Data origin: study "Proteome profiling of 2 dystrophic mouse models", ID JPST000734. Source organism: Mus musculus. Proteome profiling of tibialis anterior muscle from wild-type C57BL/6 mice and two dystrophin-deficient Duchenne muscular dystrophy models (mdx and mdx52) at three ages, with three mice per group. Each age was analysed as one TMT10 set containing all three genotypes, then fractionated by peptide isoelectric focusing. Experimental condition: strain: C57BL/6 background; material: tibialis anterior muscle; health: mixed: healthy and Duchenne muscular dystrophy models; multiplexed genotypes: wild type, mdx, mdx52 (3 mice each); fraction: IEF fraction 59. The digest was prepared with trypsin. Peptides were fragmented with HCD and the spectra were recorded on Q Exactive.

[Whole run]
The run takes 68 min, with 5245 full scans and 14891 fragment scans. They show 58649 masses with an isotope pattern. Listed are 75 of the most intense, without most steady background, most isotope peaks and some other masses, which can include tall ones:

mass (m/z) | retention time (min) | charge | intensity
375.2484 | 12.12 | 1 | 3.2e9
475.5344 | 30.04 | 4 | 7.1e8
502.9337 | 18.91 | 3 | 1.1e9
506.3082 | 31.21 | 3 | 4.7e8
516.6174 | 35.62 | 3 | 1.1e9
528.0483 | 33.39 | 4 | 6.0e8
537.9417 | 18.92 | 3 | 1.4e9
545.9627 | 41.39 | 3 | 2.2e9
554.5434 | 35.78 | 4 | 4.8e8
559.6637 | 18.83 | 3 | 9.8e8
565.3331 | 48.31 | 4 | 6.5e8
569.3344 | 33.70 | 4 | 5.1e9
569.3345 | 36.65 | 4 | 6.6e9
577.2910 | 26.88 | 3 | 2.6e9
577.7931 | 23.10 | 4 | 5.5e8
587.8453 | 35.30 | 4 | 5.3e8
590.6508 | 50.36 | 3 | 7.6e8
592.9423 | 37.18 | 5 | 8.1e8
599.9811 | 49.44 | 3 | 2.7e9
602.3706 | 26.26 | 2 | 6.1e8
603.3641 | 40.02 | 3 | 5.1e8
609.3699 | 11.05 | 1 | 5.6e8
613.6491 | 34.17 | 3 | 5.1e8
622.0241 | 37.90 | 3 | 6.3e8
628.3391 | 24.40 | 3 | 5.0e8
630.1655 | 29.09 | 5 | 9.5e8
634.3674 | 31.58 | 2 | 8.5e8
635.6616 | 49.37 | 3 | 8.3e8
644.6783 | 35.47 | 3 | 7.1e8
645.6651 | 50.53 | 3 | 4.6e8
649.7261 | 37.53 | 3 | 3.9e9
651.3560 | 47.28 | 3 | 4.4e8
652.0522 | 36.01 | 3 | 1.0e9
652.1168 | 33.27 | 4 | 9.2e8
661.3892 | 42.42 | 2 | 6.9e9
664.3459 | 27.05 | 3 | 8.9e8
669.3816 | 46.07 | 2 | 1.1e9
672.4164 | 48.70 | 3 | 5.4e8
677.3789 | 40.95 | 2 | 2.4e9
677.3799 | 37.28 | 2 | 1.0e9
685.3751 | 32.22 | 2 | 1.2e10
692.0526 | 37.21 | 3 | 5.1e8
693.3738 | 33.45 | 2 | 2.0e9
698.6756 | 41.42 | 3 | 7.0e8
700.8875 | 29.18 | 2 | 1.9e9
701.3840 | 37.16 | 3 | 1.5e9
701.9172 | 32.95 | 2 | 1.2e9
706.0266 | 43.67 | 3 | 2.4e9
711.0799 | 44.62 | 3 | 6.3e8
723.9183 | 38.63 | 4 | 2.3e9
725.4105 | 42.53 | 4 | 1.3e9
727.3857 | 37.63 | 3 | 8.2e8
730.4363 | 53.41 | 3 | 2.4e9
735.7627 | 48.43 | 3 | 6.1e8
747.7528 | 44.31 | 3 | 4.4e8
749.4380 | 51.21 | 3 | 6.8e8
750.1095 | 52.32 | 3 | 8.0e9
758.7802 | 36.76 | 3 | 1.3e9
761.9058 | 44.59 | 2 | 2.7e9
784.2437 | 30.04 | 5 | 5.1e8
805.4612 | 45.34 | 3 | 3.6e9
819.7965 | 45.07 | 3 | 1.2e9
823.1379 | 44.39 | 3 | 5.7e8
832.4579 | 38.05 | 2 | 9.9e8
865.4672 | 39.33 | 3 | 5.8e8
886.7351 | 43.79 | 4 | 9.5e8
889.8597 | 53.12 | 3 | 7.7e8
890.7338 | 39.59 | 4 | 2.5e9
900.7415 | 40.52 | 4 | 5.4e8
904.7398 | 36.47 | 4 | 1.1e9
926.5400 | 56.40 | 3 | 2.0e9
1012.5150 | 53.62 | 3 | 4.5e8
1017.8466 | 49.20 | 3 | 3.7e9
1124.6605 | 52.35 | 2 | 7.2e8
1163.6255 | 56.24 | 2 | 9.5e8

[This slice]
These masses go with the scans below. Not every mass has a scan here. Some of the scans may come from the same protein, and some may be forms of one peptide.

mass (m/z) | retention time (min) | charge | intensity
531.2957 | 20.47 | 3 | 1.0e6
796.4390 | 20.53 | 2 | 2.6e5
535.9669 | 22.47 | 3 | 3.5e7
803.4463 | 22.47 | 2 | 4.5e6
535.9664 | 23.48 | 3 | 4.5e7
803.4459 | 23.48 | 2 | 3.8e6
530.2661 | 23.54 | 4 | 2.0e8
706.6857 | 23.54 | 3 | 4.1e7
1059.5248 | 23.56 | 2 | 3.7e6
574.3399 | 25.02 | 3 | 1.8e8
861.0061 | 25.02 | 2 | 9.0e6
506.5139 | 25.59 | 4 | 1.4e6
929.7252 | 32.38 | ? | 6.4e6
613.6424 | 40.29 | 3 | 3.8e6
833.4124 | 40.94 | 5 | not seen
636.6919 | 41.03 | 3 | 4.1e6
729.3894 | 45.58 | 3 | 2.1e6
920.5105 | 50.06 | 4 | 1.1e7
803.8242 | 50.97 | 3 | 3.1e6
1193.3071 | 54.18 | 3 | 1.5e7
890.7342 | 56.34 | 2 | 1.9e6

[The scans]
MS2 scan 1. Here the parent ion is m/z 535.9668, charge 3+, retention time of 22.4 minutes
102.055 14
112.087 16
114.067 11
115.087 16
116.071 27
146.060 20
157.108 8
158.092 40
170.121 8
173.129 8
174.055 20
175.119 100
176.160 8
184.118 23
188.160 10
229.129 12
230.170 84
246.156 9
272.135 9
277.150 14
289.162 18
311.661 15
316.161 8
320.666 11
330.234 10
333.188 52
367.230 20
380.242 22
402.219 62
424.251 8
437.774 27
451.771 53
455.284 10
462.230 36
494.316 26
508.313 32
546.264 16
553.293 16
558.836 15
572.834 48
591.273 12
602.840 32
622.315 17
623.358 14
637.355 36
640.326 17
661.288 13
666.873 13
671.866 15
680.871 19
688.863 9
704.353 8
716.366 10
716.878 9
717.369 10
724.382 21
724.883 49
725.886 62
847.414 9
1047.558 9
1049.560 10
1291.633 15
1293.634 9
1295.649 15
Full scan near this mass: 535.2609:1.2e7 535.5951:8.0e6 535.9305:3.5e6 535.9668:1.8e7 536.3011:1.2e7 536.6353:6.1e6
Fragment annotation: 175.12 (y1) | 246.16 (y2) | 333.19 (y3) | 462.23 (y4) | 591.27 (y5) | 704.35 (y6) | 847.41 (y7) | 602.84 (y8²⁺) | 402.22 (b2) | 380.24 (b3²⁺) | 451.77 (b4²⁺) | 508.31 (b5²⁺) | 572.83 (b6²⁺) | 637.36 (b7²⁺) | 680.87 (b8²⁺) | 157.11 (y1-H2O) | 158.09 (y1-NH3) | 229.13 (y2-NH3) | 316.16 (y3-NH3) | 671.87 (b8-H2O²⁺) | 102.06 (immonium E) | 112.09 (immonium R-NH3) | 230.17 (tag ion)
Likeliest peptide: (tmt)-GDK(tmt)E(me)IEESAR
ID confidence: 90%
Protein: Titin (Ttn, A2ASS6)

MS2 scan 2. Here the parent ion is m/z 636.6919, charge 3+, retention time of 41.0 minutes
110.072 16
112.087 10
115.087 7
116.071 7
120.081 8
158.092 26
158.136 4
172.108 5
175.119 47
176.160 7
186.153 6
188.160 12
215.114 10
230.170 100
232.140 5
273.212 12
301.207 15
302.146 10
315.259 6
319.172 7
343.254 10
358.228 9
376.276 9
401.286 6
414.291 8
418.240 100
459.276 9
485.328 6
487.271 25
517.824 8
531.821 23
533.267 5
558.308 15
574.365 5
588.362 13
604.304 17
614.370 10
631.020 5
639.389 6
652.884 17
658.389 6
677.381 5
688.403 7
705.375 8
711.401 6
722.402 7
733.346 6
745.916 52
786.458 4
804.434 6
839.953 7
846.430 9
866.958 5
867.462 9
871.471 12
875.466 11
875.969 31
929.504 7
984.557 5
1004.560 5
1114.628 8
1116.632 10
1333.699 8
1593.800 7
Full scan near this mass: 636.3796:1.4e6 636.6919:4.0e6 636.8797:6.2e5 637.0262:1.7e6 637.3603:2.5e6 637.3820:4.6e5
Fragment annotation: 175.12 (y1) | 232.14 (y2) | 319.17 (y3) | 418.24 (y4) | 533.27 (y5) | 604.30 (y6) | 733.35 (y7) | 846.43 (y8) | 711.40 (y11²⁺) | 804.43 (y13²⁺) | 301.21 (b1) | 358.23 (b2) | 487.27 (b3) | 558.31 (b4) | 705.38 (b5) | 531.82 (b6²⁺) | 588.36 (b7²⁺) | 652.88 (b8²⁺) | 688.40 (b9²⁺) | 745.92 (b10²⁺) | 158.09 (y1-NH3) | 215.11 (y2-NH3) | 302.15 (y3-NH3) | 273.21 (a1) | 459.28 (a3) | 677.38 (a5) | 631.02 (precursor-NH3³⁺) | 112.09 (immonium R-NH3) | 120.08 (immonium F) | 230.17 (tag ion)
Likeliest peptide: (tmt)-AGEAFK(tmt)LEADVSGR
ID confidence: 99%
Protein: Titin (Ttn, A2ASS6)

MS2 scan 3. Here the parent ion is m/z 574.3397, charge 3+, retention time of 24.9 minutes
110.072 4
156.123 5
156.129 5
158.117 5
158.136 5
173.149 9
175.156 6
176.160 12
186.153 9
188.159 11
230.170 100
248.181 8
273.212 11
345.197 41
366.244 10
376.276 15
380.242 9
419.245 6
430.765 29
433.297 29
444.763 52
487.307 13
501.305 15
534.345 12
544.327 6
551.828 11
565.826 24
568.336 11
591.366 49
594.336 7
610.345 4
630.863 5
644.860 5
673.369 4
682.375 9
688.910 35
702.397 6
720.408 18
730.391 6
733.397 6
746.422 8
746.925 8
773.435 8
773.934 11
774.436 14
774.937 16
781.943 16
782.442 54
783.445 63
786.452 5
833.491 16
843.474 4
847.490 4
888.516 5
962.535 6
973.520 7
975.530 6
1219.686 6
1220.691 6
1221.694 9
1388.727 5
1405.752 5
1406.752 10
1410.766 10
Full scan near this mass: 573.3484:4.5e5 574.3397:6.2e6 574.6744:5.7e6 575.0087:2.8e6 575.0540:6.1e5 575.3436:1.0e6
Fragment annotation: 376.28 (y1) | 433.30 (y2) | 534.35 (y3) | 591.37 (y4) | 720.41 (y5) | 833.49 (y6) | 962.54 (y7) | 688.91 (y9²⁺) | 345.20 (b1) | 380.24 (b3²⁺) | 888.52 (b4) | 444.76 (b4²⁺) | 501.31 (b5²⁺) | 565.83 (b6²⁺) | 594.34 (b7²⁺) | 644.86 (b8²⁺) | 673.37 (b9²⁺) | 702.40 (y5-H2O) | 568.34 (precursor-H2O³⁺) | 544.33 (GK(tmt)E internal) | 230.17 (tag ion)
Likeliest peptide: (tmt)-DGK(tmt)ELEGTGK(tmt)
ID confidence: 99%
Protein: Titin (Ttn, A2ASS6)

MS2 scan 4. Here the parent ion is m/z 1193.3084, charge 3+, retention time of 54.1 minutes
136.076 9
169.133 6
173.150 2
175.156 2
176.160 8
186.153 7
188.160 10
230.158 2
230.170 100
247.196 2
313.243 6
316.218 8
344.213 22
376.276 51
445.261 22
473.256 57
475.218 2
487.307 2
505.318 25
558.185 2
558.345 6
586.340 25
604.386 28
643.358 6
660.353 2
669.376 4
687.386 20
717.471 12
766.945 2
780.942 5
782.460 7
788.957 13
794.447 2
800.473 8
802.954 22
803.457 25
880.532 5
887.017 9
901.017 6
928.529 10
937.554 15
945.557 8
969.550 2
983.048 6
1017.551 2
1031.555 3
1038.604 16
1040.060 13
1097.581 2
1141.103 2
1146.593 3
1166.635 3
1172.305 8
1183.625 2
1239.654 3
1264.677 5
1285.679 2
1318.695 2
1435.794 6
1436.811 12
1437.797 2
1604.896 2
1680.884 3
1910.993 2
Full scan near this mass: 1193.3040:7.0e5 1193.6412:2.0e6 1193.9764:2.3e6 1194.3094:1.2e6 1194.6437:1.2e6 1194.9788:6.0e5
Fragment annotation: 376.28 (y1) | 505.32 (y2) | 604.39 (y3) | 717.47 (y4) | 880.53 (y5) | 937.55 (y6) | 1038.60 (y7) | 344.21 (b1) | 473.26 (b2) | 586.34 (b3) | 687.39 (b4) | 800.47 (b5) | 928.53 (b6) | 1146.59 (b7) | 1604.90 (b9) | 802.95 (b9²⁺) | 901.02 (b11²⁺) | 1040.06 (b13²⁺) | 487.31 (y2-H2O) | 1435.79 (y12-CH4SO) | 669.38 (b4-H2O) | 782.46 (b5-H2O) | 794.45 (b9-NH3²⁺) | 1031.56 (b13-NH3²⁺) | 316.22 (a1) | 445.26 (a2) | 558.35 (a3) | 475.22 (PVYD internal) | 136.08 (immonium Y) | 230.17 (tag ion) | 803.46 (b9²⁺ isotope)
Likeliest peptide: (tmt)-NEITLQW(diox)TK(tmt)PVYDGGSM(ox)ITGYIVEK(tmt)
ID confidence: 90%
Protein: Titin (Ttn, A2ASS6)

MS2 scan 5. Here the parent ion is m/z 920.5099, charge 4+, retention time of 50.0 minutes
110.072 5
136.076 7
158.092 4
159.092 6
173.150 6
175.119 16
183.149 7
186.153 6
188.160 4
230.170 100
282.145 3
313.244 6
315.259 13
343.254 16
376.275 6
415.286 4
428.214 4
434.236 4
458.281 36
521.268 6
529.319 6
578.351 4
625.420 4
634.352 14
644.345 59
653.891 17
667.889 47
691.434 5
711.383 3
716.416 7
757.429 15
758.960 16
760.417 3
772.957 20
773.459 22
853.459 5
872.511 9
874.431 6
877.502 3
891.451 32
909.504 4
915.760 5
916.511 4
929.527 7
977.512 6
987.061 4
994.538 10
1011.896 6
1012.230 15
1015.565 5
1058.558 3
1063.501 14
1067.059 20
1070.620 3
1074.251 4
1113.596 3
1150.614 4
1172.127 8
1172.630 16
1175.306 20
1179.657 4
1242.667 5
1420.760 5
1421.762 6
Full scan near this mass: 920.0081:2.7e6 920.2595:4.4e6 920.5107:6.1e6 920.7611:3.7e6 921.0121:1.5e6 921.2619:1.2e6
Fragment annotation: 175.12 (y1) | 434.24 (y4) | 521.27 (y5) | 634.35 (y6) | 891.45 (y8) | 1063.50 (y10) | 1420.76 (y11) | 760.42 (y12²⁺) | 853.46 (y13²⁺) | 1067.06 (y17²⁺) | 1172.13 (y19²⁺) | 1011.90 (y23³⁺) | 343.25 (b1) | 458.28 (b2) | 529.32 (b3) | 644.35 (b4) | 757.43 (b5) | 977.51 (b7) | 667.89 (b8²⁺) | 716.42 (b9²⁺) | 772.96 (b10²⁺) | 929.53 (b19³⁺) | 158.09 (y1-NH3) | 874.43 (y8-NH3) | 315.26 (a1) | 915.76 (precursor-NH3⁴⁺) | 415.29 (GK(tmt) internal) | 428.21 (PTTQ internal) | 578.35 (YGK(tmt) internal) | 625.42 (GK(tmt)PI internal) | 691.43 (IYGK(tmt) internal) | 136.08 (immonium Y) | 159.09 (immonium W) | 230.17 (tag ion) | 773.46 (b10²⁺ isotope) | 1012.23 (y23³⁺ isotope) | 1172.63 (y19²⁺ isotope) | 1421.76 (y11 isotope)
Likeliest peptide: (tmt)-IDADIYGK(tmt)PIPTTQWVK(tmt)GDQELSSTAR with an M+2 precursor
ID confidence: 99%
Protein: Titin (Ttn, A2ASS6)

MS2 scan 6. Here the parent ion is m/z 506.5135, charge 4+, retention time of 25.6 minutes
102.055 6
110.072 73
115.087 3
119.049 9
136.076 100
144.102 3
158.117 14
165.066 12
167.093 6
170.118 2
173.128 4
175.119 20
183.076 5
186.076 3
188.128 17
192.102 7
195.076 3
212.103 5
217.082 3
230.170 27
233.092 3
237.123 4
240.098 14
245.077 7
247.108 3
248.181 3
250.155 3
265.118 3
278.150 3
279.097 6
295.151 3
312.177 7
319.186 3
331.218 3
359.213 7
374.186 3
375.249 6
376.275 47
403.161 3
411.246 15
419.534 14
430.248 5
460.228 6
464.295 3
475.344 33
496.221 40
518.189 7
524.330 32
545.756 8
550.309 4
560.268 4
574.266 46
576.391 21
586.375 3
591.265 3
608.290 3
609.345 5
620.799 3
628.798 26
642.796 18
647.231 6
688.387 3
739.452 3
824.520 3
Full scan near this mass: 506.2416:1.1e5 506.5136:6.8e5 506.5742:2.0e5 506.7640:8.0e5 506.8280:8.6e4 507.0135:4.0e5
Fragment annotation: none
Likeliest peptide: not identified

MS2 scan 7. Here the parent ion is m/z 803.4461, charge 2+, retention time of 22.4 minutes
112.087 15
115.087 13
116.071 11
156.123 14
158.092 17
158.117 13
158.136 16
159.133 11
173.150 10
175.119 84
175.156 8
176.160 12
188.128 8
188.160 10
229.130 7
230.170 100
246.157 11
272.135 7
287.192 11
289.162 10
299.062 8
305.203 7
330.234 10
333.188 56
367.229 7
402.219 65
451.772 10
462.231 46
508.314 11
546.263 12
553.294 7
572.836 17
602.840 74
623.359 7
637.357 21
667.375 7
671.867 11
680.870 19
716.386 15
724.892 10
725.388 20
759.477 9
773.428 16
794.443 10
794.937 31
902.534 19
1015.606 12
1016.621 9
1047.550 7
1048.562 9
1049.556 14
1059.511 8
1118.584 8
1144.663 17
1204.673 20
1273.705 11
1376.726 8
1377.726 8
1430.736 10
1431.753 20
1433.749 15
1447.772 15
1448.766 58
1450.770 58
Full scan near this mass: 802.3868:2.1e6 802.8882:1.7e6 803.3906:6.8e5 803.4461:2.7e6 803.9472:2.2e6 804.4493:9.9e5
The same neutral mass as scan 1, at another charge and at about the same time. Recurring here: that scan's b6²⁺, b7²⁺, b8²⁺, y1, y2, y3, y4 and y8²⁺.
Fragment annotation: 175.12 (y1) | 246.16 (y2) | 333.19 (y3) | 462.23 (y4) | 1204.67 (y8) | 602.84 (y8²⁺) | 287.19 (b1) | 402.22 (b2) | 759.48 (b3) | 902.53 (b4) | 508.31 (b5²⁺) | 1144.66 (b6) | 572.84 (b6²⁺) | 1273.71 (b7) | 637.36 (b7²⁺) | 680.87 (b8²⁺) | 716.39 (b9²⁺) | 158.09 (y1-NH3) | 229.13 (y2-NH3) | 671.87 (b8-H2O²⁺) | 794.44 (precursor-H2O²⁺) | 794.94 (precursor-NH3²⁺) | 112.09 (immonium R-NH3) | 230.17 (tag ion)
Likeliest peptide: (tmt)-GDK(tmt)E(me)IEESAR
ID confidence: 90%
Protein: Titin (Ttn, A2ASS6)

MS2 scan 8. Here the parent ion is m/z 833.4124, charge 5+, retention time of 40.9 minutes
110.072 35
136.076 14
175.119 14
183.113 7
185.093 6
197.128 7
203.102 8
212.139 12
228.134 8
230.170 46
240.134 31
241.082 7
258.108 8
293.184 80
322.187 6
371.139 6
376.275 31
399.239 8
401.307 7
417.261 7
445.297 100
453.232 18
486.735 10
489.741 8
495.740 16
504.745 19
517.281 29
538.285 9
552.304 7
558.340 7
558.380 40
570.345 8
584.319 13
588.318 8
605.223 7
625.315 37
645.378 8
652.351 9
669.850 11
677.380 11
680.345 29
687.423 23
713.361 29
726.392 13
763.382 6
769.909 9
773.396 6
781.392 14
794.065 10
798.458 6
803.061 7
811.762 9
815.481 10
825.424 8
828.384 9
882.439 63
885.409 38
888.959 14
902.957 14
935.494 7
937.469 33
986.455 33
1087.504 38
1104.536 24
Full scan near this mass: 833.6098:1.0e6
Fragment annotation: 175.12 (y1) | 322.19 (y2) | 584.32 (y4) | 713.36 (y5) | 828.38 (y6) | 885.41 (y7) | 986.46 (y8) | 1087.50 (y9) | 136.08 (immonium Y) | 230.17 (tag ion)
Likeliest peptide: (tmt)-SEETDWK(tmt)VAIQ(deam)SFRGTEYTMSGLTTGDEYVFR
ID confidence: 60%
Could also be: (tmt)-SEETDWK(tmt)VAIQSFRGTEYTMSGLTTGDEYVFR with an M+1 precursor - 25%
Protein: Titin (Ttn, A2ASS6)

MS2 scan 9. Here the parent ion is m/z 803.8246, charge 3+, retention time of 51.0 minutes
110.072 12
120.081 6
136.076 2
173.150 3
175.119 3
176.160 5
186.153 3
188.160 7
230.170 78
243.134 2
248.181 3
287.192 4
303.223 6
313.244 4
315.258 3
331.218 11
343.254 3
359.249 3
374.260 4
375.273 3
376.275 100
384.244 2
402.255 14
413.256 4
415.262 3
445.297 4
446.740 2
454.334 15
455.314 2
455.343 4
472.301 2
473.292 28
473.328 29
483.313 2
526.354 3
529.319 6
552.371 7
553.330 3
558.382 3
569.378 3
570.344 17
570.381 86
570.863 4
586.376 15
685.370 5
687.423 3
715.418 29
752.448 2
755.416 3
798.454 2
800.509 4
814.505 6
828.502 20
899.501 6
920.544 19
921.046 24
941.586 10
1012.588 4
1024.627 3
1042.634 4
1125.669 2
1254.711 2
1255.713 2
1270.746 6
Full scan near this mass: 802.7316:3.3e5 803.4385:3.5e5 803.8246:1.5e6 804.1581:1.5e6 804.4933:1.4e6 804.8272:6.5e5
Fragment annotation: 376.28 (y1) | 473.33 (y2) | 570.38 (y3) | 331.22 (b1) | 402.26 (b2) | 473.29 (b3) | 586.38 (b4) | 715.42 (b5) | 828.50 (b6) | 941.59 (b7) | 1042.63 (b8) | 1270.75 (b10) | 814.51 (b11²⁺) | 920.54 (b13²⁺) | 359.25 (y1-NH3) | 455.31 (y2-H2O) | 552.37 (y3-H2O) | 384.24 (b2-H2O) | 1024.63 (b8-H2O) | 303.22 (a1) | 374.26 (a2) | 445.30 (a3) | 558.38 (a4) | 687.42 (a5) | 800.51 (a6) | 243.13 (IE internal) | 570.34 (DK(tmt)P internal) | 685.37 (DK(tmt)PD internal) | 230.17 (tag ion) | 921.05 (b13²⁺ isotope)
Likeliest peptide: (tmt)-TAAIEIITLDK(tmt)PDPPK(tmt)
ID confidence: 99%
Protein: Titin (Ttn, A2ASS6)

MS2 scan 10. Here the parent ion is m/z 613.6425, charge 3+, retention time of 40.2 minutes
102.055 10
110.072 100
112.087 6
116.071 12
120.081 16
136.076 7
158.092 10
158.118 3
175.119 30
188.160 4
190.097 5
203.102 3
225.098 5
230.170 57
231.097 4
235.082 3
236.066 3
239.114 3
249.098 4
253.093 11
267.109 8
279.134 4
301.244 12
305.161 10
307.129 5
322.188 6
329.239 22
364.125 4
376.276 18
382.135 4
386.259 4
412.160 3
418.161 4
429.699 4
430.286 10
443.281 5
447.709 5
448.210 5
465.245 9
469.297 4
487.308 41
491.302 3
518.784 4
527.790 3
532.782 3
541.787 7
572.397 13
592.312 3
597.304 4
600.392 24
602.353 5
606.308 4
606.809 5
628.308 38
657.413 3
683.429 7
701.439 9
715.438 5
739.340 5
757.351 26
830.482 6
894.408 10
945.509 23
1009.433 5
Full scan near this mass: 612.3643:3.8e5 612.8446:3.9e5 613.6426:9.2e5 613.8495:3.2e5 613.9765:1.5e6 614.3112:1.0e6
Fragment annotation: 175.12 (y1) | 322.19 (y2) | 465.25 (y3) | 628.31 (y4) | 757.35 (y5) | 894.41 (y6) | 447.71 (y6²⁺) | 1009.43 (y7) | 329.24 (b1) | 430.29 (b2) | 487.31 (b3) | 600.39 (b4) | 701.44 (b5) | 830.48 (b6) | 945.51 (b7) | 541.79 (b8²⁺) | 606.31 (b9²⁺) | 158.09 (y1-NH3) | 305.16 (y2-NH3) | 739.34 (y5-H2O) | 469.30 (b3-H2O) | 683.43 (b5-H2O) | 532.78 (b8-H2O²⁺) | 597.30 (b9-H2O²⁺) | 301.24 (a1) | 572.40 (a4) | 203.10 (TE-CO internal) | 225.10 (DH-CO internal) | 231.10 (TE internal) | 239.11 (HE-CO internal) | 249.10 (HE-H2O internal) | 253.09 (DH internal) | 267.11 (HE internal) | 279.13 (YE(me)-CO internal) | 307.13 (YE(me) internal) | 364.13 (EDH-H2O internal) | 382.14 (EDH internal) | 102.06 (immonium E) | 110.07 (immonium H) | 112.09 (immonium R-NH3) | 120.08 (immonium F) | 136.08 (immonium Y) | 230.17 (tag ion) | 448.21 (y6²⁺ isotope) | 606.81 (b9²⁺ isotope)
Likeliest peptide: (tmt)-VTGLTEDHEYE(me)FR
ID confidence: 90%
Protein: Titin (Ttn, A2ASS6)

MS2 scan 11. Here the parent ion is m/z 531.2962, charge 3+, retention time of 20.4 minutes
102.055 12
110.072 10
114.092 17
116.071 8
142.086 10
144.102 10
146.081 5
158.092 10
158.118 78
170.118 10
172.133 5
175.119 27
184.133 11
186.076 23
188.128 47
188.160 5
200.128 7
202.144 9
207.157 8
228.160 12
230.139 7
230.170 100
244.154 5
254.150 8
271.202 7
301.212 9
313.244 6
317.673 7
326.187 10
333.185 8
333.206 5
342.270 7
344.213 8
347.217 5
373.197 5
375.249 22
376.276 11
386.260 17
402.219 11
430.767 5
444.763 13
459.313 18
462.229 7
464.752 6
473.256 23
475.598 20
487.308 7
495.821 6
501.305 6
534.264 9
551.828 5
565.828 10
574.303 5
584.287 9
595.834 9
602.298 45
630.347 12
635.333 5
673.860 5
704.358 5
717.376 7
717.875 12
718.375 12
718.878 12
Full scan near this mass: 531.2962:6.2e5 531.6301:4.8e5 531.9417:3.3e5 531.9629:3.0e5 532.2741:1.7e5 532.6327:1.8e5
Relative to scan 7, this peptide measures about 14.01 Da lighter. Recurring here: scan 7's b2, y1, y3 and y4. Moved by the same mass, divided by the ion's charge: that scan's b5²⁺ to 501.31, b6²⁺ to 565.83, b7²⁺ to 630.35, b8²⁺ to 673.86, y8²⁺ to 595.83.
Fragment annotation: 175.12 (y1) | 333.19 (y3) | 462.23 (y4) | 704.36 (y6) | 595.83 (y8²⁺) | 402.22 (b2) | 444.76 (b4²⁺) | 501.31 (b5²⁺) | 565.83 (b6²⁺) | 630.35 (b7²⁺) | 673.86 (b8²⁺) | 158.09 (y1-NH3) | 102.06 (immonium E) | 230.17 (tag ion)
Likeliest peptide: (tmt)-GDK(tmt)EIEESAR
ID confidence: 90%
Protein: Titin (Ttn, A2ASS6)

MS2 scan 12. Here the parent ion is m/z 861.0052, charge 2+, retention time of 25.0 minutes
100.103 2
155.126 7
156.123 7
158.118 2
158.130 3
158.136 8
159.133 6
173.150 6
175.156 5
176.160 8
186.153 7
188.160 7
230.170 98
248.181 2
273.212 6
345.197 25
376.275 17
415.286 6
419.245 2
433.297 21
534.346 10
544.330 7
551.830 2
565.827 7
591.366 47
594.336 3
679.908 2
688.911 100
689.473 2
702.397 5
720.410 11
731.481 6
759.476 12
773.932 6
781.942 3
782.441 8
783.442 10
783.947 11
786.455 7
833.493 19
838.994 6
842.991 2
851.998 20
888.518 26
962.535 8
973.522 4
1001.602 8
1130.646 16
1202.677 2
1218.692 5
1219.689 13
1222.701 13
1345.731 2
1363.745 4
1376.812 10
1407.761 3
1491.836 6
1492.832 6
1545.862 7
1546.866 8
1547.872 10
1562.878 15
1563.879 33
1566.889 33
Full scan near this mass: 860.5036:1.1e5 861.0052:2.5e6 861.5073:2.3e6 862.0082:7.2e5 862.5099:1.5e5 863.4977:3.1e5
Same neutral mass as scan 3, at another charge and at about the same time. The peaks in common include scan 3's y1, y2, y3, y4, y5, y6, y7 and y9²⁺.
Fragment annotation: 376.28 (y1) | 433.30 (y2) | 534.35 (y3) | 591.37 (y4) | 720.41 (y5) | 833.49 (y6) | 962.54 (y7) | 1376.81 (y9) | 688.91 (y9²⁺) | 345.20 (b1) | 759.48 (b3) | 888.52 (b4) | 1001.60 (b5) | 1130.65 (b6) | 565.83 (b6²⁺) | 594.34 (b7²⁺) | 1345.73 (b9) | 415.29 (y2-H2O) | 702.40 (y5-H2O) | 679.91 (y9-H2O²⁺) | 731.48 (a3) | 852.00 (precursor-H2O²⁺) | 544.33 (GK(tmt)E internal) | 230.17 (tag ion)
Likeliest peptide: (tmt)-DGK(tmt)ELEGTGK(tmt)
ID confidence: 99%
Protein: Titin (Ttn, A2ASS6)

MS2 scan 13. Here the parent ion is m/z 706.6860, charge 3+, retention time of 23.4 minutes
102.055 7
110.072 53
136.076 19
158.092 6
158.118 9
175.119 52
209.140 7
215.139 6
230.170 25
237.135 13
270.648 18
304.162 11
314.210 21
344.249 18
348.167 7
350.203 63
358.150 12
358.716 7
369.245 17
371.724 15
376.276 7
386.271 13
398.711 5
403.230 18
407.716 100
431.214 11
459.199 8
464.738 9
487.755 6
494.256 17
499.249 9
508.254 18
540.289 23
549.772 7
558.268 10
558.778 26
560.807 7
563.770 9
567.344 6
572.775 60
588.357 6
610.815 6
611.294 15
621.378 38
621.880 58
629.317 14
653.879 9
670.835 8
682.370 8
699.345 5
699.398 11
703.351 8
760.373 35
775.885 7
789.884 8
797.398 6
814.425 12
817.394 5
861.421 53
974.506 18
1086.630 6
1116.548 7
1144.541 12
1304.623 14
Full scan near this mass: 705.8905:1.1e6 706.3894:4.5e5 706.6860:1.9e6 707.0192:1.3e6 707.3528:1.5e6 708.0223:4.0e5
Fragment annotation: 175.12 (y1) | 304.16 (y2) | 403.23 (y3) | 540.29 (y4) | 270.65 (y4²⁺) | 703.35 (y5) | 760.37 (y6) | 861.42 (y7) | 431.21 (y7²⁺) | 974.51 (y8) | 487.76 (y8²⁺) | 1304.62 (y12) | 386.27 (b1) | 699.40 (b4) | 350.20 (b4²⁺) | 814.43 (b5) | 407.72 (b5²⁺) | 464.74 (b7²⁺) | 508.25 (b8²⁺) | 1144.54 (b9) | 572.78 (b9²⁺) | 629.32 (b10²⁺) | 789.88 (b13²⁺) | 158.09 (y1-NH3) | 567.34 (b3-NH3) | 682.37 (b4-NH3) | 797.40 (b5-NH3) | 398.71 (b5-H2O²⁺) | 499.25 (b8-H2O²⁺) | 563.77 (b9-H2O²⁺) | 670.84 (b11-H2O²⁺) | 699.35 (b12-H2O²⁺) | 1116.55 (a9) | 209.14 (HV-CO internal) | 215.14 (IT internal) | 237.14 (HV internal) | 358.15 (GYH internal) | 459.20 (TGYH internal) | 102.06 (immonium E) | 110.07 (immonium H) | 136.08 (immonium Y) | 230.17 (tag ion)
Likeliest peptide: (tmt)-RPTDDGGSEITGYHVER
ID confidence: 99%
Protein: Titin (Ttn, A2ASS6)

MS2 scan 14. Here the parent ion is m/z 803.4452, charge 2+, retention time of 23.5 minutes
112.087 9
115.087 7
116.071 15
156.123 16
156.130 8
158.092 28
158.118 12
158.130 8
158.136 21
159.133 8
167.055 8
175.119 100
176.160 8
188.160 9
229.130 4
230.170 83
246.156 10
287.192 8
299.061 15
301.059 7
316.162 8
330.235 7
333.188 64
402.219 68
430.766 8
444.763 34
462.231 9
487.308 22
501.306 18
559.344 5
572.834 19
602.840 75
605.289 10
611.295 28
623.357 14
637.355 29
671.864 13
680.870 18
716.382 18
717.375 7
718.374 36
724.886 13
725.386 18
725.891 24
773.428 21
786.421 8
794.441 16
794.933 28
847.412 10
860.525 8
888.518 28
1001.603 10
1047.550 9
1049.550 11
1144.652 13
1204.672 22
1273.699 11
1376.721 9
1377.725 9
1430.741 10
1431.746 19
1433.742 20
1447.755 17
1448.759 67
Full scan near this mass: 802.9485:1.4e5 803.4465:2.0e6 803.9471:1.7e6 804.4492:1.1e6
Same precursor as scan 7. A modification may sit on another residue here, which would move the fragments between the two sites. Shared peaks include scan 7's b8²⁺, b9²⁺, y1, y2, y3, y4, y8 and y8²⁺.
Fragment annotation: 175.12 (y1) | 246.16 (y2) | 333.19 (y3) | 462.23 (y4) | 605.29 (y5) | 718.37 (y6) | 847.41 (y7) | 1204.67 (y8) | 602.84 (y8²⁺) | 287.19 (b1) | 402.22 (b2) | 888.52 (b4) | 1001.60 (b5) | 501.31 (b5²⁺) | 1144.65 (b6) | 572.83 (b6²⁺) | 1273.70 (b7) | 637.36 (b7²⁺) | 680.87 (b8²⁺) | 716.38 (b9²⁺) | 158.09 (y1-NH3) | 229.13 (y2-NH3) | 316.16 (y3-NH3) | 671.86 (b8-H2O²⁺) | 860.53 (a4) | 794.44 (precursor-H2O²⁺) | 794.93 (precursor-NH3²⁺) | 487.31 (K(tmt)E internal) | 112.09 (immonium R-NH3) | 230.17 (tag ion)
Likeliest peptide: (tmt)-GDK(tmt)EIE(me)ESAR
ID confidence: 90%
Protein: Titin (Ttn, A2ASS6)

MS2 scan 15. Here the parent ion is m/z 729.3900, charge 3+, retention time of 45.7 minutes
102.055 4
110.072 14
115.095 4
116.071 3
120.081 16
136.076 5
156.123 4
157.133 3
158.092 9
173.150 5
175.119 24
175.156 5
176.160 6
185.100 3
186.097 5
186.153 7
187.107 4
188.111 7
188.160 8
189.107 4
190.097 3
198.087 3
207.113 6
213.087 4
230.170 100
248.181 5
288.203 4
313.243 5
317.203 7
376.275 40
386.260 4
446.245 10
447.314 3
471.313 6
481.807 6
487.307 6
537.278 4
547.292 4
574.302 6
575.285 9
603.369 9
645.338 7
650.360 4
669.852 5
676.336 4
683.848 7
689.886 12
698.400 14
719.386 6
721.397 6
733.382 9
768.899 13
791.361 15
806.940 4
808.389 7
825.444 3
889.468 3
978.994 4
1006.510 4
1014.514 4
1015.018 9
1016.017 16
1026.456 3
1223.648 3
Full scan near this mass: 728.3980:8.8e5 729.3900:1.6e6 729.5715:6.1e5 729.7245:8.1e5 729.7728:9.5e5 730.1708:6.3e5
Fragment annotation: 175.12 (y1) | 537.28 (y4) | 650.36 (y5) | 721.40 (y6) | 698.40 (y9²⁺) | 317.20 (b1) | 446.25 (b2) | 575.29 (b3) | 676.34 (b4) | 791.36 (b5) | 683.85 (b7²⁺) | 733.38 (b8²⁺) | 768.90 (b9²⁺) | 825.44 (b10²⁺) | 889.47 (b11²⁺) | 158.09 (y1-NH3) | 689.89 (y9-NH3²⁺) | 547.29 (a3) | 102.06 (immonium E) | 120.08 (immonium F) | 230.17 (tag ion)
Likeliest peptide: (tmt)-SEETDW(diox)K(tmt)VAIQSFR
ID confidence: 90%
Protein: Titin (Ttn, A2ASS6)

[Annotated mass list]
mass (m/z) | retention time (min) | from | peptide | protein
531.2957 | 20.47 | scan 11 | (tmt)-GDK(tmt)EIEESAR | Ttn
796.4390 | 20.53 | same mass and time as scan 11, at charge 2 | (tmt)-GDK(tmt)EIEESAR | Ttn
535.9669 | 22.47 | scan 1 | (tmt)-GDK(tmt)E(me)IEESAR | Ttn
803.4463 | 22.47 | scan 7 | (tmt)-GDK(tmt)E(me)IEESAR | Ttn
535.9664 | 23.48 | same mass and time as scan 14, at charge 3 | (tmt)-GDK(tmt)EIE(me)ESAR | Ttn
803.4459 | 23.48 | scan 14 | (tmt)-GDK(tmt)EIE(me)ESAR | Ttn
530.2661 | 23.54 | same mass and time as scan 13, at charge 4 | (tmt)-RPTDDGGSEITGYHVER | Ttn
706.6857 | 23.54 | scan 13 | (tmt)-RPTDDGGSEITGYHVER | Ttn
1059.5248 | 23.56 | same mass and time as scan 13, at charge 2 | (tmt)-RPTDDGGSEITGYHVER | Ttn
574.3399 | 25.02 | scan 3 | (tmt)-DGK(tmt)ELEGTGK(tmt) | Ttn
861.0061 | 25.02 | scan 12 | (tmt)-DGK(tmt)ELEGTGK(tmt) | Ttn
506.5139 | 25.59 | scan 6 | unknown | -
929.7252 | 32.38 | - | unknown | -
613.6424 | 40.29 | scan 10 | (tmt)-VTGLTEDHEYE(me)FR | Ttn
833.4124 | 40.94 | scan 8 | (tmt)-SEETDWK(tmt)VAIQ(deam)SFRGTEYTMSGLTTGDEYVFR (uncertain) | Ttn
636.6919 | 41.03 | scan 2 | (tmt)-AGEAFK(tmt)LEADVSGR | Ttn
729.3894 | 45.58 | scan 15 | (tmt)-SEETDW(diox)K(tmt)VAIQSFR | Ttn
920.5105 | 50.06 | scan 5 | (tmt)-IDADIYGK(tmt)PIPTTQWVK(tmt)GDQELSSTAR with an M+2 precursor | Ttn
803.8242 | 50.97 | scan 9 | (tmt)-TAAIEIITLDK(tmt)PDPPK(tmt) | Ttn
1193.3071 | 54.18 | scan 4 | (tmt)-NEITLQW(diox)TK(tmt)PVYDGGSM(ox)ITGYIVEK(tmt) | Ttn
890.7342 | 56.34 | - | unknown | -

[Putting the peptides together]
- Scans 1, 2, 3, 4, 5, 7, 8, 9, 10, 11, 12, 13, 14 and 15: 10 peptides of Titin (Ttn, A2ASS6). These scans cover residues 22383-22399, 23264-23277, 23287-23296, 24352-24378, 25101-25116, 25324-25348, 25451-25460, 25669-25681 and 27914-27945 of its 35213 residues.